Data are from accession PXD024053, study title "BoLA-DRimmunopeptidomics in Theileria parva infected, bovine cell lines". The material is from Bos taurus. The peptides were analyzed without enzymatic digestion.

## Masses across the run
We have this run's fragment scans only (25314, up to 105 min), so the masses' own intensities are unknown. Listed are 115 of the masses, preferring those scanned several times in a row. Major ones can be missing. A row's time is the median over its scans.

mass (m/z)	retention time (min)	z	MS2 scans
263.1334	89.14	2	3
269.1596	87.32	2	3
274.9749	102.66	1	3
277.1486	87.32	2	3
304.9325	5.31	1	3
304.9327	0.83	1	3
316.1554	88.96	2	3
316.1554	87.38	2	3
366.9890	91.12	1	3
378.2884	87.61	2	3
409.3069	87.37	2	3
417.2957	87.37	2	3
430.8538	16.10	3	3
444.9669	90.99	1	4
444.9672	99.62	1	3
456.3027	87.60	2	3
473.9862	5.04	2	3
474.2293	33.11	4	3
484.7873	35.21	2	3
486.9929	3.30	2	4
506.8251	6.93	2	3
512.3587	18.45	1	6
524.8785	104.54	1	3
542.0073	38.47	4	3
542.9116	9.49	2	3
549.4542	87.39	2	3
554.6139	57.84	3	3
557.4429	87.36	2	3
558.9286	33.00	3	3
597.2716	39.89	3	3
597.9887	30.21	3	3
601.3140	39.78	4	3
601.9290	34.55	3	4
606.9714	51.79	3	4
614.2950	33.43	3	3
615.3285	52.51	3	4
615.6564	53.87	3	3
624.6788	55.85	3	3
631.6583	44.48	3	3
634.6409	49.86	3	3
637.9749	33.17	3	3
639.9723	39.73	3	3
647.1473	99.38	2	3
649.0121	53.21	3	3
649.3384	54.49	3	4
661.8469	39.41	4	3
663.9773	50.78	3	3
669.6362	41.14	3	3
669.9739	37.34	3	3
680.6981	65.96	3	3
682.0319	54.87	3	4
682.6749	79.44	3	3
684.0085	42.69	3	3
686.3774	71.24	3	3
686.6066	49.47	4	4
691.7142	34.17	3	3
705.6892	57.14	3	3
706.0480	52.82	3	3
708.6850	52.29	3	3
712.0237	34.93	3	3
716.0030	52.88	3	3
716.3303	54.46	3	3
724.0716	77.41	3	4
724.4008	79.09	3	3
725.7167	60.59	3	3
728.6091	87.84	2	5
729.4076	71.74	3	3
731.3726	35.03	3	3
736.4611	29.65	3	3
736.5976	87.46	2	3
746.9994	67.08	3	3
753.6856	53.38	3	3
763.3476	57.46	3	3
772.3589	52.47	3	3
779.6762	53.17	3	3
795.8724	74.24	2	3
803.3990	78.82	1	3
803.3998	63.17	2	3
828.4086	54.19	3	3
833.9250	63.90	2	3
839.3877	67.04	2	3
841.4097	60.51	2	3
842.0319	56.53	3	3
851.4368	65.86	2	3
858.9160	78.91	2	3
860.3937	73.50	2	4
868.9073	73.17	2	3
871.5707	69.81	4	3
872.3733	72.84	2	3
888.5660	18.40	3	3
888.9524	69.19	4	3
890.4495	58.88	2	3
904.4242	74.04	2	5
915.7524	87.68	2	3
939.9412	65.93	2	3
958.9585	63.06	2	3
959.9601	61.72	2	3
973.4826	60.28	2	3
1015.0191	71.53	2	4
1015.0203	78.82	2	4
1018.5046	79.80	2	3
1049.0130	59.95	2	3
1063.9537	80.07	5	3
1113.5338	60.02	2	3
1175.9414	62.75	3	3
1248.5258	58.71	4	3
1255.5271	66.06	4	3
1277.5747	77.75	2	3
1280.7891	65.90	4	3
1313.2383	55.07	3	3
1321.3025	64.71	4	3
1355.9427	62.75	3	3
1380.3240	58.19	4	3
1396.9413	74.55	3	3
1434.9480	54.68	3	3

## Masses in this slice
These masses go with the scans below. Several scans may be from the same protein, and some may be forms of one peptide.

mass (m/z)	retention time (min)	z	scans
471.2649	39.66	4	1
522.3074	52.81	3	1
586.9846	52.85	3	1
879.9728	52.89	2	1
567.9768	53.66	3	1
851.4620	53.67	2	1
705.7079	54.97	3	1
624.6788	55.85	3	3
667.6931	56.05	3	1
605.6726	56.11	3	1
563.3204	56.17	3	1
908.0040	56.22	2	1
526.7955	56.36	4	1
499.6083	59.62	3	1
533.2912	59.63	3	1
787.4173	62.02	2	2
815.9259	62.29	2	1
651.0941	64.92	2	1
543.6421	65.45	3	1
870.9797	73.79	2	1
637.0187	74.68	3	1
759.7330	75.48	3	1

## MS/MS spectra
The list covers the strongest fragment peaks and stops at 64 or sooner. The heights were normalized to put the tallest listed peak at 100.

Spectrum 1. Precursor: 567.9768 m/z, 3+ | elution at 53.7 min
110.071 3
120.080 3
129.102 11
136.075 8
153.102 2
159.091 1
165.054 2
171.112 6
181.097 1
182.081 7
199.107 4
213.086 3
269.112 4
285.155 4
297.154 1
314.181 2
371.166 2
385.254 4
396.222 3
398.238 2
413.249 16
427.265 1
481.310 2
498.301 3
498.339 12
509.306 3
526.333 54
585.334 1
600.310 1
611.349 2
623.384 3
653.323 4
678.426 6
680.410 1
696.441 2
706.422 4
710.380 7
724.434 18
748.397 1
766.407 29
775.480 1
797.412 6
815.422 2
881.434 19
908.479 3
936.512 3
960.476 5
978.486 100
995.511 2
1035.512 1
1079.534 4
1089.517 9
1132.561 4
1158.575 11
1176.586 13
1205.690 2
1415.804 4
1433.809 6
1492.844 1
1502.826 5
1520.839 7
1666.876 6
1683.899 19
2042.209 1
Proposed peptide: KGQVIPTPDIRIDSY (high)
Peak annotations:
110.071 3 unknown
120.080 3 unknown
129.102 11 unknown
136.075 8 Y immonium
153.102 2 unknown
159.091 1 unknown
165.054 2 unknown
171.112 6 internal PT-28
181.097 1 internal PT-18
182.081 7 y1
199.107 4 internal PT
213.086 3 internal PD
269.112 4 y2
285.155 4 internal GQV
297.154 1 b3-17
314.181 2 b3
371.166 2 unknown
385.254 4 a4
396.222 3 b4-17
398.238 2 internal GQVI
413.249 16 b4
427.265 1 unknown
481.310 2 unknown
498.301 3 internal DIRI
498.339 12 a5
509.306 3 b5-17
526.333 54 b5
585.334 1 unknown
600.310 1 unknown
611.349 2 unknown
623.384 3 b6
653.323 4 y5
678.426 6 unknown
680.410 1 unknown
696.441 2 a7
706.422 4 b7-18
710.380 7 internal PDIRID
724.434 18 b7
748.397 1 y6-18
766.407 29 y6
775.480 1 unknown
797.412 6 unknown
815.422 2 unknown
881.434 19 y7
908.479 3 unknown
936.512 3 b9
960.476 5 y8-18
978.486 100 y8
995.511 2 unknown
1035.512 1 unknown
1079.534 4 y9
1089.517 9 unknown
1132.561 4 unknown
1158.575 11 y10-18
1176.586 13 y10
1205.690 2 b11
1415.804 4 b13-18
1433.809 6 b13
1492.844 1 a14
1502.826 5 b14-18
1520.839 7 b14
1666.876 6 unknown
1683.899 19 unknown
2042.209 1 unknown

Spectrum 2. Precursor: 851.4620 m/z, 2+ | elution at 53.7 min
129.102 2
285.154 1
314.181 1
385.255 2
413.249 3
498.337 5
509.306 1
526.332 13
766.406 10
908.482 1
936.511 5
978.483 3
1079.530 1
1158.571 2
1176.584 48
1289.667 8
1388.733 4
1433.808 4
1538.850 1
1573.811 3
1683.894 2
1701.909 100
The same neutral mass as scan 1, at another charge and at about the same time. Recurring here: scan 1's b4, b5, b9, b13, y6, y8, y9 and y10.
Proposed peptide: KGQVIPTPDIRIDSY (high)
Peak annotations:
129.102 2 unknown
285.154 1 internal GQV
314.181 1 b3
385.255 2 a4
413.249 3 b4
498.337 5 a5
509.306 1 b5-17
526.332 13 b5
766.406 10 y6
908.482 1 unknown
936.511 5 b9
978.483 3 y8
1079.530 1 y9
1158.571 2 y10-18
1176.584 48 y10
1289.667 8 y11
1388.733 4 y12
1433.808 4 b13
1538.850 1 unknown
1573.811 3 y14
1683.894 2 unknown
1701.909 100 precursor

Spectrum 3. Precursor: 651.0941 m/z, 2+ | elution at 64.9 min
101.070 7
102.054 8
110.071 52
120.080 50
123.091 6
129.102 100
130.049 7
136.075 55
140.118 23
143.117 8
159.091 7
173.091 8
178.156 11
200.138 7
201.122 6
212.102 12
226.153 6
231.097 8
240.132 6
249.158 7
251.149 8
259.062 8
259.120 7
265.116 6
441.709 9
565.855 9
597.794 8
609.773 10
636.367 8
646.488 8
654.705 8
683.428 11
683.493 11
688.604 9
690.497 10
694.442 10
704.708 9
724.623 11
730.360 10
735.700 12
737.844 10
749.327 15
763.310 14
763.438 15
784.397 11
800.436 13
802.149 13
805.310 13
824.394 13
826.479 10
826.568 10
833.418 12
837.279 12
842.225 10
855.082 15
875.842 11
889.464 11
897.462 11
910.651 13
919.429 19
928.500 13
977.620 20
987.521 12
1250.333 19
Proposed peptide: unknown

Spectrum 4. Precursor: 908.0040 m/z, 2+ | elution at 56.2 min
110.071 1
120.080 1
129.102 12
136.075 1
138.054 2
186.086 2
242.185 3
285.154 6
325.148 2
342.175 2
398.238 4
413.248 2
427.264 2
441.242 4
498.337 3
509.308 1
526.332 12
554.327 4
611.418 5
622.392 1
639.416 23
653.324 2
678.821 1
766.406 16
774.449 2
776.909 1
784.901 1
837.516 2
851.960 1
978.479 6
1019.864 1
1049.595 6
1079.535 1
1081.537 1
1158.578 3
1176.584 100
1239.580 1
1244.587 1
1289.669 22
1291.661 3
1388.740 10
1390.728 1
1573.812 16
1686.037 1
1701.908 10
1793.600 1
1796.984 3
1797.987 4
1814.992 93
Relative to scan 2, the neutral mass is about 113.08 Da heavier. Recurring here: that scan's y6, y8, y9, y10, y11, y12 and y14. Moved by the same mass: that scan's b3 to 427.264 (b4 here), b4 to 526.332 (b5 here), b5 to 639.416 (b6 here), b9 to 1049.595 (b10 here).
Proposed peptide: IKGQVIPTPDIRIDSY (high)
Peak annotations:
110.071 1 unknown
120.080 1 unknown
129.102 12 unknown
136.075 1 Y immonium
138.054 2 unknown
186.086 2 internal GQ
242.185 3 b2
285.154 6 internal GQV
325.148 2 unknown
342.175 2 unknown
398.238 4 internal GQVI
413.248 2 internal KGQV
427.264 2 b4
441.242 4 unknown
498.337 3 a5
509.308 1 b5-17
526.332 12 b5
554.327 4 unknown
611.418 5 a6
622.392 1 b6-17
639.416 23 b6
653.324 2 y5
678.821 1 unknown
766.406 16 y6
774.449 2 unknown
776.909 1 unknown
784.901 1 unknown
837.516 2 b8
851.960 1 unknown
978.479 6 y8
1019.864 1 unknown
1049.595 6 b10
1079.535 1 y9
1081.537 1 unknown
1158.578 3 y10-18
1176.584 100 y10
1239.580 1 unknown
1244.587 1 unknown
1289.669 22 y11
1291.661 3 unknown
1388.740 10 y12
1390.728 1 unknown
1573.812 16 y14
1686.037 1 unknown
1701.908 10 y15
1793.600 1 unknown
1796.984 3 unknown
1797.987 4 unknown
1814.992 93 precursor

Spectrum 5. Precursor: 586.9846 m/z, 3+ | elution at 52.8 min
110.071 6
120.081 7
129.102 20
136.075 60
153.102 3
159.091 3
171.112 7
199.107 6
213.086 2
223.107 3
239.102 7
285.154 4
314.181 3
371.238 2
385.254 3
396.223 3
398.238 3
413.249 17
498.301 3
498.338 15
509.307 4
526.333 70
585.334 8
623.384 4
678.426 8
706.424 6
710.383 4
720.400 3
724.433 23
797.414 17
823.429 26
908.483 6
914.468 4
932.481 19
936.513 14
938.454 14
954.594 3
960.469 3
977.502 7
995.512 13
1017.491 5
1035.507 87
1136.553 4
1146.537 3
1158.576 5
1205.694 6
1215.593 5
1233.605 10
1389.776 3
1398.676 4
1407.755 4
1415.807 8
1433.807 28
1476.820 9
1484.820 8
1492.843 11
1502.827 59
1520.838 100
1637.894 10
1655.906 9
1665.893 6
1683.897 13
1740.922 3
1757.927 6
Relative to scan 2, this peptide measures about 57.02 Da heavier. Shared peaks include scan 2's b3, b4, b5, b9 and b13. Shifted by that mass: that scan's y6 to 823.429 (y7 here), y8 to 1035.507 (y9 here), y9 to 1136.553 (y10 here), y10 to 1233.605 (y11 here).
Proposed peptide: KGQVIPTPDIRIDSYG (high)
Peak annotations:
110.071 6 unknown
120.081 7 unknown
129.102 20 unknown
136.075 60 Y immonium
153.102 3 unknown
159.091 3 unknown
171.112 7 internal PT-28
199.107 6 internal PT
213.086 2 internal PD
223.107 3 unknown
239.102 7 y2
285.154 4 internal GQV
314.181 3 b3
371.238 2 unknown
385.254 3 a4
396.223 3 b4-17
398.238 3 internal GQVI
413.249 17 b4
498.301 3 internal DIRI
498.338 15 a5
509.307 4 b5-17
526.333 70 b5
585.334 8 unknown
623.384 4 b6
678.426 8 unknown
706.424 6 b7-18
710.383 4 internal PDIRID
720.400 3 unknown
724.433 23 b7
797.414 17 unknown
823.429 26 y7
908.483 6 unknown
914.468 4 unknown
932.481 19 unknown
936.513 14 b9
938.454 14 y8
954.594 3 unknown
960.469 3 unknown
977.502 7 unknown
995.512 13 unknown
1017.491 5 y9-18
1035.507 87 y9
1136.553 4 y10
1146.537 3 unknown
1158.576 5 unknown
1205.694 6 b11
1215.593 5 y11-18
1233.605 10 y11
1389.776 3 unknown
1398.676 4 unknown
1407.755 4 unknown
1415.807 8 b13-18
1433.807 28 b13
1476.820 9 unknown
1484.820 8 unknown
1492.843 11 a14
1502.827 59 b14-18
1520.838 100 b14
1637.894 10 unknown
1655.906 9 a15
1665.893 6 b15-18
1683.897 13 b15
1740.922 3 unknown
1757.927 6 unknown

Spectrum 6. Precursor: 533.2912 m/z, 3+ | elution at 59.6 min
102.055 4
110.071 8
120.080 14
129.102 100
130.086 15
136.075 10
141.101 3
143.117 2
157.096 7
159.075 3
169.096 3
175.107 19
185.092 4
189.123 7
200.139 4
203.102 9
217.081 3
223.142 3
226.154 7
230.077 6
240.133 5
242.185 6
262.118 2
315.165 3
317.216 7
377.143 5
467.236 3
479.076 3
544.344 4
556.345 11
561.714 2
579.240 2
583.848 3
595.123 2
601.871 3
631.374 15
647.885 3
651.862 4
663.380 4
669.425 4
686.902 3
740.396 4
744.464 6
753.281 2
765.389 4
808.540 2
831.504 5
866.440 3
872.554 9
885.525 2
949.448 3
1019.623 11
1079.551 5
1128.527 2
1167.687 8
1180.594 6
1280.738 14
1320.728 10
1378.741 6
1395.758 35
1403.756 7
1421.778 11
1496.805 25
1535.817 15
Proposed peptide: TTDNFFKISNLKLG (high)
Peak annotations:
102.055 4 unknown
110.071 8 unknown
120.080 14 F immonium
129.102 100 unknown
130.086 15 unknown
136.075 10 unknown
141.101 3 unknown
143.117 2 unknown
157.096 7 unknown
159.075 3 unknown
169.096 3 unknown
175.107 19 a2
185.092 4 b2-18
189.123 7 y2
200.139 4 unknown
203.102 9 b2
217.081 3 unknown
223.142 3 unknown
226.154 7 unknown
230.077 6 unknown
240.133 5 unknown
242.185 6 unknown
262.118 2 unknown
315.165 3 internal ISN
317.216 7 y3
377.143 5 internal DNF
467.236 3 unknown
479.076 3 unknown
544.344 4 y5
556.345 11 unknown
561.714 2 unknown
579.240 2 b5
583.848 3 y10^2
595.123 2 unknown
601.871 3 unknown
631.374 15 y6
647.885 3 unknown
651.862 4 unknown
663.380 4 unknown
669.425 4 unknown
686.902 3 unknown
740.396 4 y13-17^2
744.464 6 y7
753.281 2 unknown
765.389 4 unknown
808.540 2 unknown
831.504 5 unknown
866.440 3 unknown
872.554 9 y8
885.525 2 unknown
949.448 3 unknown
1019.623 11 y9
1079.551 5 unknown
1128.527 2 unknown
1167.687 8 unknown
1180.594 6 unknown
1280.738 14 y11
1320.728 10 unknown
1378.741 6 y12-17
1395.758 35 y12
1403.756 7 unknown
1421.778 11 unknown
1496.805 25 y13
1535.817 15 unknown

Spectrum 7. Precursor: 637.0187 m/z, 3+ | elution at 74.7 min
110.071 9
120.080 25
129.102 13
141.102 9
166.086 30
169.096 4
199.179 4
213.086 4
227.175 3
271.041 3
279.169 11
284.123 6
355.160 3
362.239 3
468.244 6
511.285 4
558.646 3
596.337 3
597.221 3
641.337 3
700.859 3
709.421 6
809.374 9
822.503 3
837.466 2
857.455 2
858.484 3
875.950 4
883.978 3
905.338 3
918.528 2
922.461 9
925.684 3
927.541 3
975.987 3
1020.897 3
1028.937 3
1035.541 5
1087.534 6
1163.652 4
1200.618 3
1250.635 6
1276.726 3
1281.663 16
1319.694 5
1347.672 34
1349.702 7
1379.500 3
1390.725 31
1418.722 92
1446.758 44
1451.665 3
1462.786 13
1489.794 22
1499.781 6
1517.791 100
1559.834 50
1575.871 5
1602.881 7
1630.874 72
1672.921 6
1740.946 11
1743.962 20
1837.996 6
Proposed peptide: APDALKIITENDHVLLF (high)
Peak annotations:
110.071 9 H immonium
120.080 25 F immonium
129.102 13 unknown
141.102 9 a2
166.086 30 y1
169.096 4 b2
199.179 4 internal II-28
213.086 4 internal PD
227.175 3 internal II
271.041 3 unknown
279.169 11 y2
284.123 6 b3
355.160 3 b4
362.239 3 unknown
468.244 6 b5
511.285 4 unknown
558.646 3 unknown
596.337 3 b6
597.221 3 unknown
641.337 3 b12^2
700.859 3 b13-18^2
709.421 6 b7
809.374 9 unknown
822.503 3 b8
837.466 2 unknown
857.455 2 y7
858.484 3 unknown
875.950 4 unknown
883.978 3 unknown
905.338 3 unknown
918.528 2 unknown
922.461 9 unknown
925.684 3 unknown
927.541 3 unknown
975.987 3 unknown
1020.897 3 unknown
1028.937 3 unknown
1035.541 5 unknown
1087.534 6 y9
1163.652 4 unknown
1200.618 3 y10
1250.635 6 unknown
1276.726 3 unknown
1281.663 16 b12
1319.694 5 unknown
1347.672 34 unknown
1349.702 7 unknown
1379.500 3 unknown
1390.725 31 a13
1418.722 92 b13
1446.758 44 unknown
1451.665 3 unknown
1462.786 13 unknown
1489.794 22 a14
1499.781 6 b14-18
1517.791 100 b14
1559.834 50 unknown
1575.871 5 unknown
1602.881 7 a15
1630.874 72 b15
1672.921 6 unknown
1740.946 11 y15
1743.962 20 b16
1837.996 6 y16

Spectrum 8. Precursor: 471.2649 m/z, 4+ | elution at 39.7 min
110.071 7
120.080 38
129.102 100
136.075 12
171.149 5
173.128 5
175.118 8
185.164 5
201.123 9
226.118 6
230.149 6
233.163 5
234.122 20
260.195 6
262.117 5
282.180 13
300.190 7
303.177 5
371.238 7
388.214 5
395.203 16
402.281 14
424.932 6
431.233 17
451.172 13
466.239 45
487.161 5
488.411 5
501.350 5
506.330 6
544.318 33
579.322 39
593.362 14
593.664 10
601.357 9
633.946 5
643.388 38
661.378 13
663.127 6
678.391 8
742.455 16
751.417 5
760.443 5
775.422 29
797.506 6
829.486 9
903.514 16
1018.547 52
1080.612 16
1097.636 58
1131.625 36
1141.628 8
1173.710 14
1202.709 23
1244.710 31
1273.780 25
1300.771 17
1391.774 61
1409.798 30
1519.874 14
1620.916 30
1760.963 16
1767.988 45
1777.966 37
Proposed peptide: NFTKFLIDKNGCVVKR (high)
Peak annotations:
110.071 7 unknown
120.080 38 F immonium
129.102 100 unknown
136.075 12 unknown
171.149 5 unknown
173.128 5 unknown
175.118 8 y1
185.164 5 unknown
201.123 9 unknown
226.118 6 unknown
230.149 6 unknown
233.163 5 unknown
234.122 20 a2
260.195 6 unknown
262.117 5 b2
282.180 13 unknown
300.190 7 unknown
303.177 5 unknown
371.238 7 unknown
388.214 5 y7^2
395.203 16 unknown
402.281 14 y3
424.932 6 unknown
431.233 17 unknown
451.172 13 unknown
466.239 45 unknown
487.161 5 unknown
488.411 5 unknown
501.350 5 y4
506.330 6 unknown
544.318 33 unknown
579.322 39 unknown
593.362 14 unknown
593.664 10 unknown
601.357 9 unknown
633.946 5 unknown
643.388 38 unknown
661.378 13 y6
663.127 6 unknown
678.391 8 unknown
742.455 16 unknown
751.417 5 b6
760.443 5 y13^2
775.422 29 y7
797.506 6 unknown
829.486 9 unknown
903.514 16 y8
1018.547 52 y9
1080.612 16 unknown
1097.636 58 unknown
1131.625 36 y10
1141.628 8 unknown
1173.710 14 unknown
1202.709 23 unknown
1244.710 31 y11
1273.780 25 unknown
1300.771 17 unknown
1391.774 61 y12
1409.798 30 unknown
1519.874 14 y13
1620.916 30 y14
1760.963 16 unknown
1767.988 45 y15
1777.966 37 unknown

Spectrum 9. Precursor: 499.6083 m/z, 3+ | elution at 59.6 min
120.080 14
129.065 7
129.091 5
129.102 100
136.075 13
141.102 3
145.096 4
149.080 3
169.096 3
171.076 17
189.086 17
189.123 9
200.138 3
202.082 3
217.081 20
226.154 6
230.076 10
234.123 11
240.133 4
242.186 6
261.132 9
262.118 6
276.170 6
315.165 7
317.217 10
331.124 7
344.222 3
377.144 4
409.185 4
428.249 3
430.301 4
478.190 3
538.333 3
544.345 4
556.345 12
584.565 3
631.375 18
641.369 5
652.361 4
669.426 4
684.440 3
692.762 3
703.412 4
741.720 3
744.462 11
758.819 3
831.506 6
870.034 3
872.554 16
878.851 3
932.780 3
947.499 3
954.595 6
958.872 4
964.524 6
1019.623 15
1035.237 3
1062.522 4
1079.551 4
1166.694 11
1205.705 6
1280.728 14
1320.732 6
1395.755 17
Relative to scan 6, the neutral mass is about 101.05 Da lighter. Recurring here: scan 6's y3, y5, y6, y7, y8, y9, y11 and y12. Moved by the same mass: scan 6's b5 to 478.190 (b4 here).
Proposed peptide: TDNFFKISNLKLG (high)
Peak annotations:
120.080 14 F immonium
129.065 7 unknown
129.091 5 unknown
129.102 100 unknown
136.075 13 unknown
141.102 3 unknown
145.096 4 unknown
149.080 3 unknown
169.096 3 unknown
171.076 17 unknown
189.086 17 a2
189.123 9 y2
200.138 3 unknown
202.082 3 unknown
217.081 20 b2
226.154 6 unknown
230.076 10 unknown
234.123 11 unknown
240.133 4 unknown
242.186 6 unknown
261.132 9 unknown
262.118 6 unknown
276.170 6 unknown
315.165 7 internal ISN
317.217 10 y3
331.124 7 b3
344.222 3 unknown
377.144 4 internal DNF
409.185 4 internal NFF
428.249 3 internal ISNL
430.301 4 y4
478.190 3 b4
538.333 3 unknown
544.345 4 y5
556.345 12 unknown
584.565 3 unknown
631.375 18 y6
641.369 5 unknown
652.361 4 unknown
669.426 4 unknown
684.440 3 unknown
692.762 3 unknown
703.412 4 unknown
741.720 3 unknown
744.462 11 y7
758.819 3 unknown
831.506 6 unknown
870.034 3 unknown
872.554 16 y8
878.851 3 unknown
932.780 3 unknown
947.499 3 unknown
954.595 6 unknown
958.872 4 unknown
964.524 6 unknown
1019.623 15 y9
1035.237 3 unknown
1062.522 4 unknown
1079.551 4 unknown
1166.694 11 y10
1205.705 6 unknown
1280.728 14 y11
1320.732 6 unknown
1395.755 17 y12

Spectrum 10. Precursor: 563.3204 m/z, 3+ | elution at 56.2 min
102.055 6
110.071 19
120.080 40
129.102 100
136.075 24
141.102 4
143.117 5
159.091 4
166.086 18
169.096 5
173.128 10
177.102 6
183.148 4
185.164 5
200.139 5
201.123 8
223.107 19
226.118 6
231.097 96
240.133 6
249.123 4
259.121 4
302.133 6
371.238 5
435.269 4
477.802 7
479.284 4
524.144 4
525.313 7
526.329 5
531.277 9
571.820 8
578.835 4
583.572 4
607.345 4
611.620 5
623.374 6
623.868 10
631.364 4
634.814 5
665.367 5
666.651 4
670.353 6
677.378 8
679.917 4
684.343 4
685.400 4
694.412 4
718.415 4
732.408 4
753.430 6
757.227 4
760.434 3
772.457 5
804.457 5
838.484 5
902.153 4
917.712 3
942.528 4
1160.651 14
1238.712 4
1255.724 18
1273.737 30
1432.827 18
Proposed peptide: KDSSIKITTVSLLAPD (fairly high)
Peak annotations:
102.055 6 unknown
110.071 19 unknown
120.080 40 unknown
129.102 100 unknown
136.075 24 unknown
141.102 4 unknown
143.117 5 unknown
159.091 4 unknown
166.086 18 b3^2
169.096 5 unknown
173.128 10 unknown
177.102 6 unknown
183.148 4 unknown
185.164 5 unknown
200.139 5 unknown
201.123 8 unknown
223.107 19 unknown
226.118 6 b2-18
231.097 96 y2
240.133 6 unknown
249.123 4 unknown
259.121 4 unknown
302.133 6 y3
371.238 5 unknown
435.269 4 unknown
477.802 7 unknown
479.284 4 unknown
524.144 4 unknown
525.313 7 unknown
526.329 5 unknown
531.277 9 b5
571.820 8 b11-18^2
578.835 4 unknown
583.572 4 unknown
607.345 4 unknown
611.620 5 unknown
623.374 6 unknown
623.868 10 unknown
631.364 4 unknown
634.814 5 unknown
665.367 5 unknown
666.651 4 unknown
670.353 6 unknown
677.378 8 unknown
679.917 4 unknown
684.343 4 unknown
685.400 4 b13-17^2
694.412 4 unknown
718.415 4 unknown
732.408 4 unknown
753.430 6 unknown
757.227 4 unknown
760.434 3 unknown
772.457 5 b7
804.457 5 unknown
838.484 5 unknown
902.153 4 unknown
917.712 3 unknown
942.528 4 unknown
1160.651 14 b11
1238.712 4 unknown
1255.724 18 b12-18
1273.737 30 b12
1432.827 18 unknown

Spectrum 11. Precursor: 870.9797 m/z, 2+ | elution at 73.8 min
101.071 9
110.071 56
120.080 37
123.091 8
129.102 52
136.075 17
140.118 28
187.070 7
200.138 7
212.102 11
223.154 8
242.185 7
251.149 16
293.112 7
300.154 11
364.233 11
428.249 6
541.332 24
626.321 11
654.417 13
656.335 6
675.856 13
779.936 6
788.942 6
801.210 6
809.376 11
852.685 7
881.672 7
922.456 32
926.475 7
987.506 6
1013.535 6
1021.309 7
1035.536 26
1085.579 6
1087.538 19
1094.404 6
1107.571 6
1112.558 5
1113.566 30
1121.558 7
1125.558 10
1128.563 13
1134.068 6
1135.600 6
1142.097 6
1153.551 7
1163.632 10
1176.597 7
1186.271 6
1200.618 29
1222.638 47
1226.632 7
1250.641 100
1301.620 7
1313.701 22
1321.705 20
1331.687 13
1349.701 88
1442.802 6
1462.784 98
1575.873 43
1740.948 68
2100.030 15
Relative to scan 7, this peptide measures about 168.09 Da lighter. The peaks in common include scan 7's y9 and y10. Shifted by that mass: that scan's b4 to 187.070 (b2 here), b5 to 300.154 (b3 here), b6 to 428.249 (b4 here), b7 to 541.332 (b5 here), b8 to 654.417 (b6 here).
Proposed peptide: DALKIITENDHVLLF (high)
Peak annotations:
101.071 9 unknown
110.071 56 H immonium
120.080 37 F immonium
123.091 8 unknown
129.102 52 unknown
136.075 17 unknown
140.118 28 unknown
187.070 7 b2
200.138 7 unknown
212.102 11 unknown
223.154 8 unknown
242.185 7 internal LK
251.149 16 unknown
293.112 7 unknown
300.154 11 b3
364.233 11 unknown
428.249 6 b4
541.332 24 b5
626.321 11 unknown
654.417 13 b6
656.335 6 unknown
675.856 13 unknown
779.936 6 unknown
788.942 6 unknown
801.210 6 unknown
809.376 11 unknown
852.685 7 unknown
881.672 7 unknown
922.456 32 unknown
926.475 7 unknown
987.506 6 unknown
1013.535 6 unknown
1021.309 7 unknown
1035.536 26 unknown
1085.579 6 a10
1087.538 19 y9
1094.404 6 unknown
1107.571 6 unknown
1112.558 5 unknown
1113.566 30 b10
1121.558 7 unknown
1125.558 10 unknown
1128.563 13 unknown
1134.068 6 unknown
1135.600 6 unknown
1142.097 6 unknown
1153.551 7 unknown
1163.632 10 unknown
1176.597 7 unknown
1186.271 6 unknown
1200.618 29 y10
1222.638 47 a11
1226.632 7 unknown
1250.641 100 b11
1301.620 7 unknown
1313.701 22 y11
1321.705 20 a12
1331.687 13 b12-18
1349.701 88 b12
1442.802 6 unknown
1462.784 98 b13
1575.873 43 b14
1740.948 68 precursor
2100.030 15 unknown

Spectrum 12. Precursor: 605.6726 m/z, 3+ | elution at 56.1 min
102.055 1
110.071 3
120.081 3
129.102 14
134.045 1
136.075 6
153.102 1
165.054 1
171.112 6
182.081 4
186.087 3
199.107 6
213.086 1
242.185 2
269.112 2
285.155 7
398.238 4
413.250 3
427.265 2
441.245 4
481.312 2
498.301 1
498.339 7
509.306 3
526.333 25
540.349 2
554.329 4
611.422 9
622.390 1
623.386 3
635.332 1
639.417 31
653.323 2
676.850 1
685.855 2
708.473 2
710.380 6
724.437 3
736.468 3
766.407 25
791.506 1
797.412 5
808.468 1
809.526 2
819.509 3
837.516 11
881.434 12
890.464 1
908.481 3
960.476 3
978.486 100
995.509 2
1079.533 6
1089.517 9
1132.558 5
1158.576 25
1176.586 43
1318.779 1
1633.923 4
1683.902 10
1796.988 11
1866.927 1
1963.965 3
The same neutral mass as scan 4, in a different charge state and at about the same time. Recurring here: scan 4's b5, b6, b8, y5, y6, y8, y9 and y10.
Proposed peptide: IKGQVIPTPDIRIDSY (high)
Peak annotations:
102.055 1 unknown
110.071 3 unknown
120.081 3 unknown
129.102 14 unknown
134.045 1 unknown
136.075 6 Y immonium
153.102 1 unknown
165.054 1 unknown
171.112 6 internal PT-28
182.081 4 y1
186.087 3 internal GQ
199.107 6 internal PT
213.086 1 internal PD
242.185 2 b2
269.112 2 y2
285.155 7 internal GQV
398.238 4 internal GQVI
413.250 3 internal KGQV
427.265 2 b4
441.245 4 unknown
481.312 2 unknown
498.301 1 internal DIRI
498.339 7 a5
509.306 3 b5-17
526.333 25 b5
540.349 2 unknown
554.329 4 unknown
611.422 9 a6
622.390 1 b6-17
623.386 3 unknown
635.332 1 unknown
639.417 31 b6
653.323 2 y5
676.850 1 unknown
685.855 2 unknown
708.473 2 a7
710.380 6 internal PDIRID
724.437 3 unknown
736.468 3 b7
766.407 25 y6
791.506 1 unknown
797.412 5 unknown
808.468 1 unknown
809.526 2 a8
819.509 3 b8-18
837.516 11 b8
881.434 12 y7
890.464 1 unknown
908.481 3 unknown
960.476 3 y8-18
978.486 100 y8
995.509 2 unknown
1079.533 6 y9
1089.517 9 unknown
1132.558 5 unknown
1158.576 25 y10-18
1176.586 43 y10
1318.779 1 b12
1633.923 4 b15
1683.902 10 y15-18
1796.988 11 unknown
1866.927 1 unknown
1963.965 3 unknown

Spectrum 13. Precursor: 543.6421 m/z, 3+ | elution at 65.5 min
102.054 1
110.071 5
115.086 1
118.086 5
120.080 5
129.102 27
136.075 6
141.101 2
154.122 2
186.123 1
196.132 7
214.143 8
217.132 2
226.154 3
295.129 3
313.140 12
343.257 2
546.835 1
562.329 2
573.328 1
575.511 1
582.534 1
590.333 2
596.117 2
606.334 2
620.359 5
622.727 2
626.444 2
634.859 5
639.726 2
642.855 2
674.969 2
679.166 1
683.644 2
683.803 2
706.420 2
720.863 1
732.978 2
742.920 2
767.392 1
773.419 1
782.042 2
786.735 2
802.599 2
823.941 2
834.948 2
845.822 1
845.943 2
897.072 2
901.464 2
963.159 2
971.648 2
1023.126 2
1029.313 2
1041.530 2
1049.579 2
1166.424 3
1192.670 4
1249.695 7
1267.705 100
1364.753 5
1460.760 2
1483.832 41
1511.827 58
Proposed peptide: no peptide assigned

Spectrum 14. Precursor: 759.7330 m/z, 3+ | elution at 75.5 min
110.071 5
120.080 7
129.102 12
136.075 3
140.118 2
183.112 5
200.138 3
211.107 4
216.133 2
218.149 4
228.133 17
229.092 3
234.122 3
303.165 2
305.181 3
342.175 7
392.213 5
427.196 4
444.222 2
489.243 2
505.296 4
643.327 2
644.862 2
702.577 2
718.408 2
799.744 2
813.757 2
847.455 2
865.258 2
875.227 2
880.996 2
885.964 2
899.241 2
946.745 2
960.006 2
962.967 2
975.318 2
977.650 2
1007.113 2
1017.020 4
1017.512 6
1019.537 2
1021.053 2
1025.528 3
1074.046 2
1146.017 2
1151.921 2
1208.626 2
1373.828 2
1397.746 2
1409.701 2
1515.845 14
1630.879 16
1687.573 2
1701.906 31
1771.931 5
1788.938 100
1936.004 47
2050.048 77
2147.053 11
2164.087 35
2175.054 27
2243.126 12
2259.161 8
Proposed peptide: LNNFSADQVTRALENVLSSKA (high)
Peak annotations:
110.071 5 unknown
120.080 7 F immonium
129.102 12 unknown
136.075 3 unknown
140.118 2 unknown
183.112 5 unknown
200.138 3 a2
211.107 4 b2-17
216.133 2 internal SK
218.149 4 y2
228.133 17 b2
229.092 3 internal NN
234.122 3 unknown
303.165 2 internal SSK
305.181 3 y3
342.175 7 b3
392.213 5 y4
427.196 4 unknown
444.222 2 unknown
489.243 2 b4
505.296 4 y5
643.327 2 unknown
644.862 2 y12^2
702.577 2 unknown
718.408 2 y7
799.744 2 unknown
813.757 2 unknown
847.455 2 y8
865.258 2 unknown
875.227 2 unknown
880.996 2 unknown
885.964 2 y17-18^2
899.241 2 unknown
946.745 2 unknown
960.006 2 unknown
962.967 2 unknown
975.318 2 unknown
977.650 2 unknown
1007.113 2 unknown
1017.020 4 y19-17^2
1017.512 6 unknown
1019.537 2 unknown
1021.053 2 unknown
1025.528 3 y19^2
1074.046 2 unknown
1146.017 2 unknown
1151.921 2 unknown
1208.626 2 unknown
1373.828 2 unknown
1397.746 2 unknown
1409.701 2 unknown
1515.845 14 y14
1630.879 16 y15
1687.573 2 unknown
1701.906 31 y16
1771.931 5 unknown
1788.938 100 y17
1936.004 47 y18
2050.048 77 y19
2147.053 11 y20-17
2164.087 35 y20
2175.054 27 unknown
2243.126 12 unknown
2259.161 8 unknown

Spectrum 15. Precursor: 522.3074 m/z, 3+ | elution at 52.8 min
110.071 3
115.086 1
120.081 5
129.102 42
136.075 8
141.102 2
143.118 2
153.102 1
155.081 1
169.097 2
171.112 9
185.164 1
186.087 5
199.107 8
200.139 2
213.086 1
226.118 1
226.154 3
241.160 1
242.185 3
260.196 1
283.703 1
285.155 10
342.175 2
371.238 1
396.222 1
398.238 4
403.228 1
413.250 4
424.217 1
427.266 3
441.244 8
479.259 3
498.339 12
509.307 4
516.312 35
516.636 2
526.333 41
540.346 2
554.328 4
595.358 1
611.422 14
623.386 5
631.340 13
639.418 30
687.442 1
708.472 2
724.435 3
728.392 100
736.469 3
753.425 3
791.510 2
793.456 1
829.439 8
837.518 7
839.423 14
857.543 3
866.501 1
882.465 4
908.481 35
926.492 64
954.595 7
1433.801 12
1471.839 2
Relative to scan 4, the neutral mass is about 250.09 Da lighter. The peaks in common include that scan's b2, b4, b5, b6 and b8. Moved by the same mass: scan 4's y5 to 403.228 (y3 here), y6 to 516.312 (y4 here), y8 to 728.392 (y6 here), y9 to 829.439 (y7 here), y10 to 926.492 (y8 here).
Proposed peptide: IKGQVIPTPDIRID (high)
Peak annotations:
110.071 3 unknown
115.086 1 unknown
120.081 5 unknown
129.102 42 unknown
136.075 8 unknown
141.102 2 b3-18^2
143.118 2 unknown
153.102 1 unknown
155.081 1 unknown
169.097 2 unknown
171.112 9 internal PT-28
185.164 1 unknown
186.087 5 internal GQ
199.107 8 internal PT
200.139 2 unknown
213.086 1 internal PD
226.118 1 unknown
226.154 3 unknown
241.160 1 unknown
242.185 3 b2
260.196 1 unknown
283.703 1 unknown
285.155 10 internal GQV
342.175 2 unknown
371.238 1 unknown
396.222 1 unknown
398.238 4 internal GQVI
403.228 1 y3
413.250 4 internal KGQV
424.217 1 unknown
427.266 3 b4
441.244 8 unknown
479.259 3 unknown
498.339 12 a5
509.307 4 b5-17
516.312 35 y4
516.636 2 unknown
526.333 41 b5
540.346 2 unknown
554.328 4 unknown
595.358 1 internal PDIRI
611.422 14 a6
623.386 5 unknown
631.340 13 y5
639.418 30 b6
687.442 1 unknown
708.472 2 a7
724.435 3 unknown
728.392 100 y6
736.469 3 b7
753.425 3 unknown
791.510 2 unknown
793.456 1 unknown
829.439 8 y7
837.518 7 b8
839.423 14 unknown
857.543 3 unknown
866.501 1 unknown
882.465 4 unknown
908.481 35 y8-18
926.492 64 y8
954.595 7 unknown
1433.801 12 y13-18
1471.839 2 unknown

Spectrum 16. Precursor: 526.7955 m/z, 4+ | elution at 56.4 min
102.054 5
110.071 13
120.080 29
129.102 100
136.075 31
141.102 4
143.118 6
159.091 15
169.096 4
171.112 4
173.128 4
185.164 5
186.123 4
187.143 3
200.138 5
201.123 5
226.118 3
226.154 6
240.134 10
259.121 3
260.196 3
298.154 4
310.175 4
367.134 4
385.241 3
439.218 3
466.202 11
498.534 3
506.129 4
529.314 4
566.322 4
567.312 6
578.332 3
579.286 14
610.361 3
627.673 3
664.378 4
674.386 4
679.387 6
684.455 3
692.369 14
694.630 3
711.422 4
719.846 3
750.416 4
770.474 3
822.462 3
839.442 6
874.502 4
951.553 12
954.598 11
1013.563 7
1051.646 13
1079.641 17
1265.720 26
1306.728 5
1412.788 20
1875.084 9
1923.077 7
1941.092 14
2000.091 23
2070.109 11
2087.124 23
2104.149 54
Proposed peptide: NDHVLLFWKSLALKEKY (high)
Peak annotations:
102.054 5 E immonium
110.071 13 H immonium
120.080 29 F immonium
129.102 100 unknown
136.075 31 Y immonium
141.102 4 unknown
143.118 6 unknown
159.091 15 W immonium
169.096 4 unknown
171.112 4 unknown
173.128 4 unknown
185.164 5 unknown
186.123 4 unknown
187.143 3 unknown
200.138 5 unknown
201.123 5 unknown
226.118 3 unknown
226.154 6 unknown
240.134 10 unknown
259.121 3 unknown
260.196 3 unknown
298.154 4 unknown
310.175 4 y2
367.134 4 b3
385.241 3 internal SLAL
439.218 3 y3
466.202 11 b4
498.534 3 unknown
506.129 4 unknown
529.314 4 unknown
566.322 4 unknown
567.312 6 y4
578.332 3 unknown
579.286 14 b5
610.361 3 unknown
627.673 3 unknown
664.378 4 a6
674.386 4 unknown
679.387 6 unknown
684.455 3 unknown
692.369 14 b6
694.630 3 unknown
711.422 4 unknown
719.846 3 unknown
750.416 4 unknown
770.474 3 unknown
822.462 3 unknown
839.442 6 b7
874.502 4 unknown
951.553 12 y8
954.598 11 unknown
1013.563 7 unknown
1051.646 13 unknown
1079.641 17 y9
1265.720 26 y10
1306.728 5 unknown
1412.788 20 y11
1875.084 9 y15
1923.077 7 b16
1941.092 14 unknown
2000.091 23 unknown
2070.109 11 unknown
2087.124 23 unknown
2104.149 54 precursor

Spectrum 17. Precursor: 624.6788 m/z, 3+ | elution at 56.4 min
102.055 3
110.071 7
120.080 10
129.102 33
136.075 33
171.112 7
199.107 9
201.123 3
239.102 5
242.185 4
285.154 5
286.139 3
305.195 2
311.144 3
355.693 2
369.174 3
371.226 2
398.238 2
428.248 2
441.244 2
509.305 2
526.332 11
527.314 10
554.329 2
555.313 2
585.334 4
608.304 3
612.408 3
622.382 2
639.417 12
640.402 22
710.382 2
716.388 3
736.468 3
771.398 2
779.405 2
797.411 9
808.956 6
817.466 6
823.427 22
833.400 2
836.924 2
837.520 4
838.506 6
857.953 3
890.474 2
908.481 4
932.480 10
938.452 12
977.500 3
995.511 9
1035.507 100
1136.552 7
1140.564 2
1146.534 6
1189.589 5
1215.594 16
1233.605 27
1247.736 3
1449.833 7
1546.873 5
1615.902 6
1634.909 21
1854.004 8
Relative to scan 12, the neutral mass is about 57.02 Da heavier. Shared peaks include scan 12's b2, b5, b6, b7 and b8. Shifted by that mass: scan 12's y1 to 239.102 (y2 here), y6 to 823.427 (y7 here), y7 to 938.452 (y8 here), y8 to 1035.507 (y9 here), y9 to 1136.552 (y10 here).
Proposed peptide: IKGQVIPTPDIRIDSYG (high)
Peak annotations:
102.055 3 unknown
110.071 7 unknown
120.080 10 unknown
129.102 33 unknown
136.075 33 Y immonium
171.112 7 internal PT-28
199.107 9 internal PT
201.123 3 unknown
239.102 5 y2
242.185 4 b2
285.154 5 internal GQV
286.139 3 unknown
305.195 2 unknown
311.144 3 unknown
355.693 2 unknown
369.174 3 unknown
371.226 2 unknown
398.238 2 internal GQVI
428.248 2 unknown
441.244 2 unknown
509.305 2 b5-17
526.332 11 b5
527.314 10 unknown
554.329 2 unknown
555.313 2 unknown
585.334 4 unknown
608.304 3 y11-18^2
612.408 3 unknown
622.382 2 unknown
639.417 12 b6
640.402 22 unknown
710.382 2 internal PDIRID
716.388 3 unknown
736.468 3 b7
771.398 2 unknown
779.405 2 unknown
797.411 9 unknown
808.956 6 b15-17^2
817.466 6 b15^2
823.427 22 y7
833.400 2 unknown
836.924 2 unknown
837.520 4 b8
838.506 6 unknown
857.953 3 unknown
890.474 2 b16-17^2
908.481 4 unknown
932.480 10 unknown
938.452 12 y8
977.500 3 unknown
995.511 9 unknown
1035.507 100 y9
1136.552 7 y10
1140.564 2 unknown
1146.534 6 unknown
1189.589 5 unknown
1215.594 16 y11-18
1233.605 27 y11
1247.736 3 unknown
1449.833 7 unknown
1546.873 5 unknown
1615.902 6 b15-18
1634.909 21 unknown
1854.004 8 unknown

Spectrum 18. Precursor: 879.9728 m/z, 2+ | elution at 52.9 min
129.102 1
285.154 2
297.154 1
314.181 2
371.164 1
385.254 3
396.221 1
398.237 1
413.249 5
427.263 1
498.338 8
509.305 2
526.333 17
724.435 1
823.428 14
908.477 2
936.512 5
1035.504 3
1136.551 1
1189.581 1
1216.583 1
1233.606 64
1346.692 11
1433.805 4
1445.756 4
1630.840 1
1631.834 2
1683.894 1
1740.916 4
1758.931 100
Same neutral mass as scan 5, at another charge and at about the same time. The peaks in common include scan 5's b7, b9, b13, b15, y7, y9, y10 and y11.
Proposed peptide: KGQVIPTPDIRIDSYG (high)
Peak annotations:
129.102 1 unknown
285.154 2 internal GQV
297.154 1 b3-17
314.181 2 b3
371.164 1 unknown
385.254 3 a4
396.221 1 b4-17
398.237 1 internal GQVI
413.249 5 b4
427.263 1 unknown
498.338 8 a5
509.305 2 b5-17
526.333 17 b5
724.435 1 b7
823.428 14 y7
908.477 2 unknown
936.512 5 b9
1035.504 3 y9
1136.551 1 y10
1189.581 1 unknown
1216.583 1 y11-17
1233.606 64 y11
1346.692 11 y12
1433.805 4 b13
1445.756 4 y13
1630.840 1 y15
1631.834 2 y15 isotope
1683.894 1 b15
1740.916 4 unknown
1758.931 100 precursor

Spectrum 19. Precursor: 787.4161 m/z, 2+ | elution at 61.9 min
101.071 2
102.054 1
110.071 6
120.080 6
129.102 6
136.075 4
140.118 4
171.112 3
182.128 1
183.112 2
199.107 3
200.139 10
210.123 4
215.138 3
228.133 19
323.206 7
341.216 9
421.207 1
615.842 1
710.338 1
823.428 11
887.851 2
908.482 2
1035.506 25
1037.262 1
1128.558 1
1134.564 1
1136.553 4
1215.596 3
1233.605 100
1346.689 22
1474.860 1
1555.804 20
Against scan 18, the neutral mass is about 185.11 Da lighter. Recurring here: scan 18's y7, y9, y10, y11 and y12. Shifted by that mass: scan 18's b4 to 228.133 (b2 here), b5 to 341.216 (b3 here).
Proposed peptide: QVIPTPDIRIDSYG (fairly high)
Peak annotations:
101.071 2 a1
102.054 1 unknown
110.071 6 unknown
120.080 6 unknown
129.102 6 unknown
136.075 4 Y immonium
140.118 4 unknown
171.112 3 internal PT-28
182.128 1 unknown
183.112 2 unknown
199.107 3 internal PT
200.139 10 a2
210.123 4 b2-18
215.138 3 unknown
228.133 19 b2
323.206 7 b3-18
341.216 9 b3
421.207 1 unknown
615.842 1 b11-18^2
710.338 1 y6
823.428 11 y7
887.851 2 unknown
908.482 2 unknown
1035.506 25 y9
1037.262 1 unknown
1128.558 1 unknown
1134.564 1 unknown
1136.553 4 y10
1215.596 3 y11-18
1233.605 100 y11
1346.689 22 y12
1474.860 1 unknown
1555.804 20 unknown

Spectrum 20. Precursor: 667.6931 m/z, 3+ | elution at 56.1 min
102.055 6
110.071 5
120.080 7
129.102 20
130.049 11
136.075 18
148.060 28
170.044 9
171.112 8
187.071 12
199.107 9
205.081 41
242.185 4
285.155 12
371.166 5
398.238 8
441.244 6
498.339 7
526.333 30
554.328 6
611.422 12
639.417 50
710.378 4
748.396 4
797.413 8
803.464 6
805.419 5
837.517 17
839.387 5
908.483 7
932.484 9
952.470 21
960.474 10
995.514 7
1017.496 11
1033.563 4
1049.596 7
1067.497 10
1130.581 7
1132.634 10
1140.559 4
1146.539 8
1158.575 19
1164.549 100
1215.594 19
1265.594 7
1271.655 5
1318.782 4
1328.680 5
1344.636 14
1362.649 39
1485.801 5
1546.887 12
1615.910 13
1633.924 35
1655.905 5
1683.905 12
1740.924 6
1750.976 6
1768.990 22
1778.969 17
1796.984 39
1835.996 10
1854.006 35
Against scan 17, the neutral mass is about 129.04 Da heavier. Shared peaks include that scan's b2, b5, b6 and b8. Moved by the same mass: scan 17's y7 to 952.470 (y8 here), y8 to 1067.497 (y9 here), y9 to 1164.549 (y10 here), y10 to 1265.594 (y11 here), y11 to 1362.649 (y12 here).
Proposed peptide: IKGQVIPTPDIRIDSYGE (high)
Peak annotations:
102.055 6 E immonium
110.071 5 unknown
120.080 7 unknown
129.102 20 unknown
130.049 11 y1-18
136.075 18 Y immonium
148.060 28 y1
170.044 9 unknown
171.112 8 internal PT-28
187.071 12 y2-18
199.107 9 internal PT
205.081 41 y2
242.185 4 b2
285.155 12 internal GQV
371.166 5 unknown
398.238 8 internal GQVI
441.244 6 unknown
498.339 7 a5
526.333 30 b5
554.328 6 unknown
611.422 12 a6
639.417 50 b6
710.378 4 internal PDIRID
748.396 4 unknown
797.413 8 unknown
803.464 6 unknown
805.419 5 unknown
837.517 17 b8
839.387 5 y7
908.483 7 unknown
932.484 9 unknown
952.470 21 y8
960.474 10 unknown
995.514 7 unknown
1017.496 11 unknown
1033.563 4 unknown
1049.596 7 b10
1067.497 10 y9
1130.581 7 unknown
1132.634 10 unknown
1140.559 4 unknown
1146.539 8 y10-18
1158.575 19 unknown
1164.549 100 y10
1215.594 19 unknown
1265.594 7 y11
1271.655 5 unknown
1318.782 4 b12
1328.680 5 unknown
1344.636 14 y12-18
1362.649 39 y12
1485.801 5 unknown
1546.887 12 b14
1615.910 13 b15-18
1633.924 35 b15
1655.905 5 unknown
1683.905 12 unknown
1740.924 6 unknown
1750.976 6 unknown
1768.990 22 a16
1778.969 17 b16-18
1796.984 39 b16
1835.996 10 b17-18
1854.006 35 b17

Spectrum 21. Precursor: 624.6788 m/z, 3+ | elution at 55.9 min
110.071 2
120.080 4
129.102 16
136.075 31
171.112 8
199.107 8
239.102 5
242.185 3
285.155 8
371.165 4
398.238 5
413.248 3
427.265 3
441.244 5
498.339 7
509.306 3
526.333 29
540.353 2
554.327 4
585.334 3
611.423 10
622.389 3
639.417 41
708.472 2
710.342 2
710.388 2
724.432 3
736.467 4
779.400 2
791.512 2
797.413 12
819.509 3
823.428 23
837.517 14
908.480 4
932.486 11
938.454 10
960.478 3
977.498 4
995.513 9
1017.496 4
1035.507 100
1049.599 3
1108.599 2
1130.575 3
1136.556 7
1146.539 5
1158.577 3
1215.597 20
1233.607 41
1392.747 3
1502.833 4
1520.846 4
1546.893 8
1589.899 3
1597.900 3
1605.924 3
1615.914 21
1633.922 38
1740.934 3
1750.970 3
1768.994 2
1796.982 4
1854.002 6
Same precursor as scan 17. Shared peaks include scan 17's b7, b8, y2, y7, y8, y9, y10 and y11.
Proposed peptide: IKGQVIPTPDIRIDSYG (high)
Peak annotations:
110.071 2 unknown
120.080 4 unknown
129.102 16 unknown
136.075 31 Y immonium
171.112 8 internal PT-28
199.107 8 internal PT
239.102 5 y2
242.185 3 b2
285.155 8 internal GQV
371.165 4 unknown
398.238 5 internal GQVI
413.248 3 internal KGQV
427.265 3 b4
441.244 5 unknown
498.339 7 a5
509.306 3 b5-17
526.333 29 b5
540.353 2 unknown
554.327 4 unknown
585.334 3 unknown
611.423 10 a6
622.389 3 b6-17
639.417 41 b6
708.472 2 a7
710.342 2 y6
710.388 2 unknown
724.432 3 unknown
736.467 4 b7
779.400 2 unknown
791.512 2 unknown
797.413 12 unknown
819.509 3 b8-18
823.428 23 y7
837.517 14 b8
908.480 4 unknown
932.486 11 unknown
938.454 10 y8
960.478 3 unknown
977.498 4 unknown
995.513 9 unknown
1017.496 4 y9-18
1035.507 100 y9
1049.599 3 b10
1108.599 2 unknown
1130.575 3 unknown
1136.556 7 y10
1146.539 5 unknown
1158.577 3 unknown
1215.597 20 y11-18
1233.607 41 y11
1392.747 3 unknown
1502.833 4 unknown
1520.846 4 unknown
1546.893 8 b14
1589.899 3 unknown
1597.900 3 unknown
1605.924 3 a15
1615.914 21 b15-18
1633.922 38 b15
1740.934 3 y16-18
1750.970 3 unknown
1768.994 2 a16
1796.982 4 b16
1854.002 6 unknown

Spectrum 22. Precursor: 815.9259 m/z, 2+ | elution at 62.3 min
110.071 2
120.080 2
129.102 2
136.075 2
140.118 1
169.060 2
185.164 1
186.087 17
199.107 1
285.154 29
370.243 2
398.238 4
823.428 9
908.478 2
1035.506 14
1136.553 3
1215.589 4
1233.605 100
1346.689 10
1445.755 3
Compared with scan 19, the neutral mass is about 57.02 Da heavier. Recurring here: scan 19's y7, y9, y10, y11 and y12. Moved by the same mass: scan 19's b2 to 285.154 (b3 here), b3 to 398.238 (b4 here).
Proposed peptide: GQVIPTPDIRIDSYG (fairly high)
Peak annotations:
110.071 2 unknown
120.080 2 unknown
129.102 2 unknown
136.075 2 Y immonium
140.118 1 unknown
169.060 2 b2-17
185.164 1 unknown
186.087 17 b2
199.107 1 internal PT
285.154 29 b3
370.243 2 a4
398.238 4 b4
823.428 9 y7
908.478 2 unknown
1035.506 14 y9
1136.553 3 y10
1215.589 4 y11-18
1233.605 100 y11
1346.689 10 y12
1445.755 3 y13

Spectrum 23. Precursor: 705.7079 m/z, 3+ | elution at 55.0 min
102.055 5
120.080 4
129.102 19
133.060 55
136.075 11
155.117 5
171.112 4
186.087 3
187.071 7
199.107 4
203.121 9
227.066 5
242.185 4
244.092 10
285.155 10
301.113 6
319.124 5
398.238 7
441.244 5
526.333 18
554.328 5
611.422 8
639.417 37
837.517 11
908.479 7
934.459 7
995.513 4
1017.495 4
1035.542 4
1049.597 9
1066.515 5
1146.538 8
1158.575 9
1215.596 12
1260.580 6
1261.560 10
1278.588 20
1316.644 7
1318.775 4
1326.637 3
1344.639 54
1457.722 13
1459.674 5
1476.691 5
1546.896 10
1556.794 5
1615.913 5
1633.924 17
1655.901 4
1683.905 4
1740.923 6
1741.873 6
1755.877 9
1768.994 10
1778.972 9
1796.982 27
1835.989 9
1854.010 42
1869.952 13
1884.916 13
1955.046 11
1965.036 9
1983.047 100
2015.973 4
Against scan 20, this peptide measures about 114.04 Da heavier. Recurring here: scan 20's b6, b8, b10, b12, b14, b15, b16 and b17. Shifted by that mass: scan 20's y2 to 319.124 (y3 here), y8 to 1066.515 (y9 here), y10 to 1278.588 (y11 here), y12 to 1476.691 (y13 here).
Proposed peptide: IKGQVIPTPDIRIDSYGEN (high)
Peak annotations:
102.055 5 E immonium
120.080 4 unknown
129.102 19 unknown
133.060 55 y1
136.075 11 Y immonium
155.117 5 unknown
171.112 4 internal PT-28
186.087 3 internal GQ
187.071 7 internal GE
199.107 4 internal PT
203.121 9 unknown
227.066 5 unknown
242.185 4 b2
244.092 10 y2-18
285.155 10 internal GQV
301.113 6 y3-18
319.124 5 y3
398.238 7 internal GQVI
441.244 5 unknown
526.333 18 b5
554.328 5 unknown
611.422 8 a6
639.417 37 b6
837.517 11 b8
908.479 7 unknown
934.459 7 unknown
995.513 4 unknown
1017.495 4 unknown
1035.542 4 unknown
1049.597 9 b10
1066.515 5 y9
1146.538 8 unknown
1158.575 9 unknown
1215.596 12 unknown
1260.580 6 y11-18
1261.560 10 y11-17
1278.588 20 y11
1316.644 7 unknown
1318.775 4 b12
1326.637 3 unknown
1344.639 54 unknown
1457.722 13 unknown
1459.674 5 y13-17
1476.691 5 y13
1546.896 10 b14
1556.794 5 unknown
1615.913 5 b15-18
1633.924 17 b15
1655.901 4 unknown
1683.905 4 unknown
1740.923 6 unknown
1741.873 6 unknown
1755.877 9 unknown
1768.994 10 a16
1778.972 9 b16-18
1796.982 27 b16
1835.989 9 b17-18
1854.010 42 b17
1869.952 13 unknown
1884.916 13 unknown
1955.046 11 a18
1965.036 9 b18-18
1983.047 100 b18
2015.973 4 unknown

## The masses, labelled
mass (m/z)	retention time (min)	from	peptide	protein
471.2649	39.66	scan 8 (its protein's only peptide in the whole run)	NFTKFLIDKNGCVVKR	GPX4 (rests on one peptide)
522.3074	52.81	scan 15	IKGQVIPTPDIRID	SORL1
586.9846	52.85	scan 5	KGQVIPTPDIRIDSYG	SORL1
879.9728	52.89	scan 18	KGQVIPTPDIRIDSYG	SORL1
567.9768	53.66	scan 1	KGQVIPTPDIRIDSY	SORL1
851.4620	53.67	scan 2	KGQVIPTPDIRIDSY	SORL1
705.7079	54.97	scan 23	IKGQVIPTPDIRIDSYGEN	SORL1
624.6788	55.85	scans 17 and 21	IKGQVIPTPDIRIDSYG	SORL1
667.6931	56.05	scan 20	IKGQVIPTPDIRIDSYGE	SORL1
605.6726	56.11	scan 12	IKGQVIPTPDIRIDSY	SORL1
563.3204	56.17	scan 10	KDSSIKITTVSLLAPD	SORL1
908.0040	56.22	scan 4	IKGQVIPTPDIRIDSY	SORL1
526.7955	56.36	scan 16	NDHVLLFWKSLALKEKY	SORL1
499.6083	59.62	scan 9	TDNFFKISNLKLG	SORL1
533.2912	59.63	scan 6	TTDNFFKISNLKLG	SORL1
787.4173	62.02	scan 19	QVIPTPDIRIDSYG	SORL1
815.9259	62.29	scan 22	GQVIPTPDIRIDSYG	SORL1
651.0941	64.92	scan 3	unlabelled	-
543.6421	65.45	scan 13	unlabelled	-
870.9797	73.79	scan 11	DALKIITENDHVLLF	SORL1
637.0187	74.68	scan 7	APDALKIITENDHVLLF	SORL1
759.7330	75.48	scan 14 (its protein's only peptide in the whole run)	LNNFSADQVTRALENVLSSKA	NDUFA2 (rests on one peptide)

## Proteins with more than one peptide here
- Scans 1, 2, 4, 5, 6, 7, 9, 10, 11, 12, 15, 16, 17, 18, 19, 20, 21, 22 and 23: 15 peptides of Sortilin-related receptor (SORL1, A0AAA9TD06). These scans cover residues 1769-1787, 2039-2078 and 2103-2116 of its 2240 residues.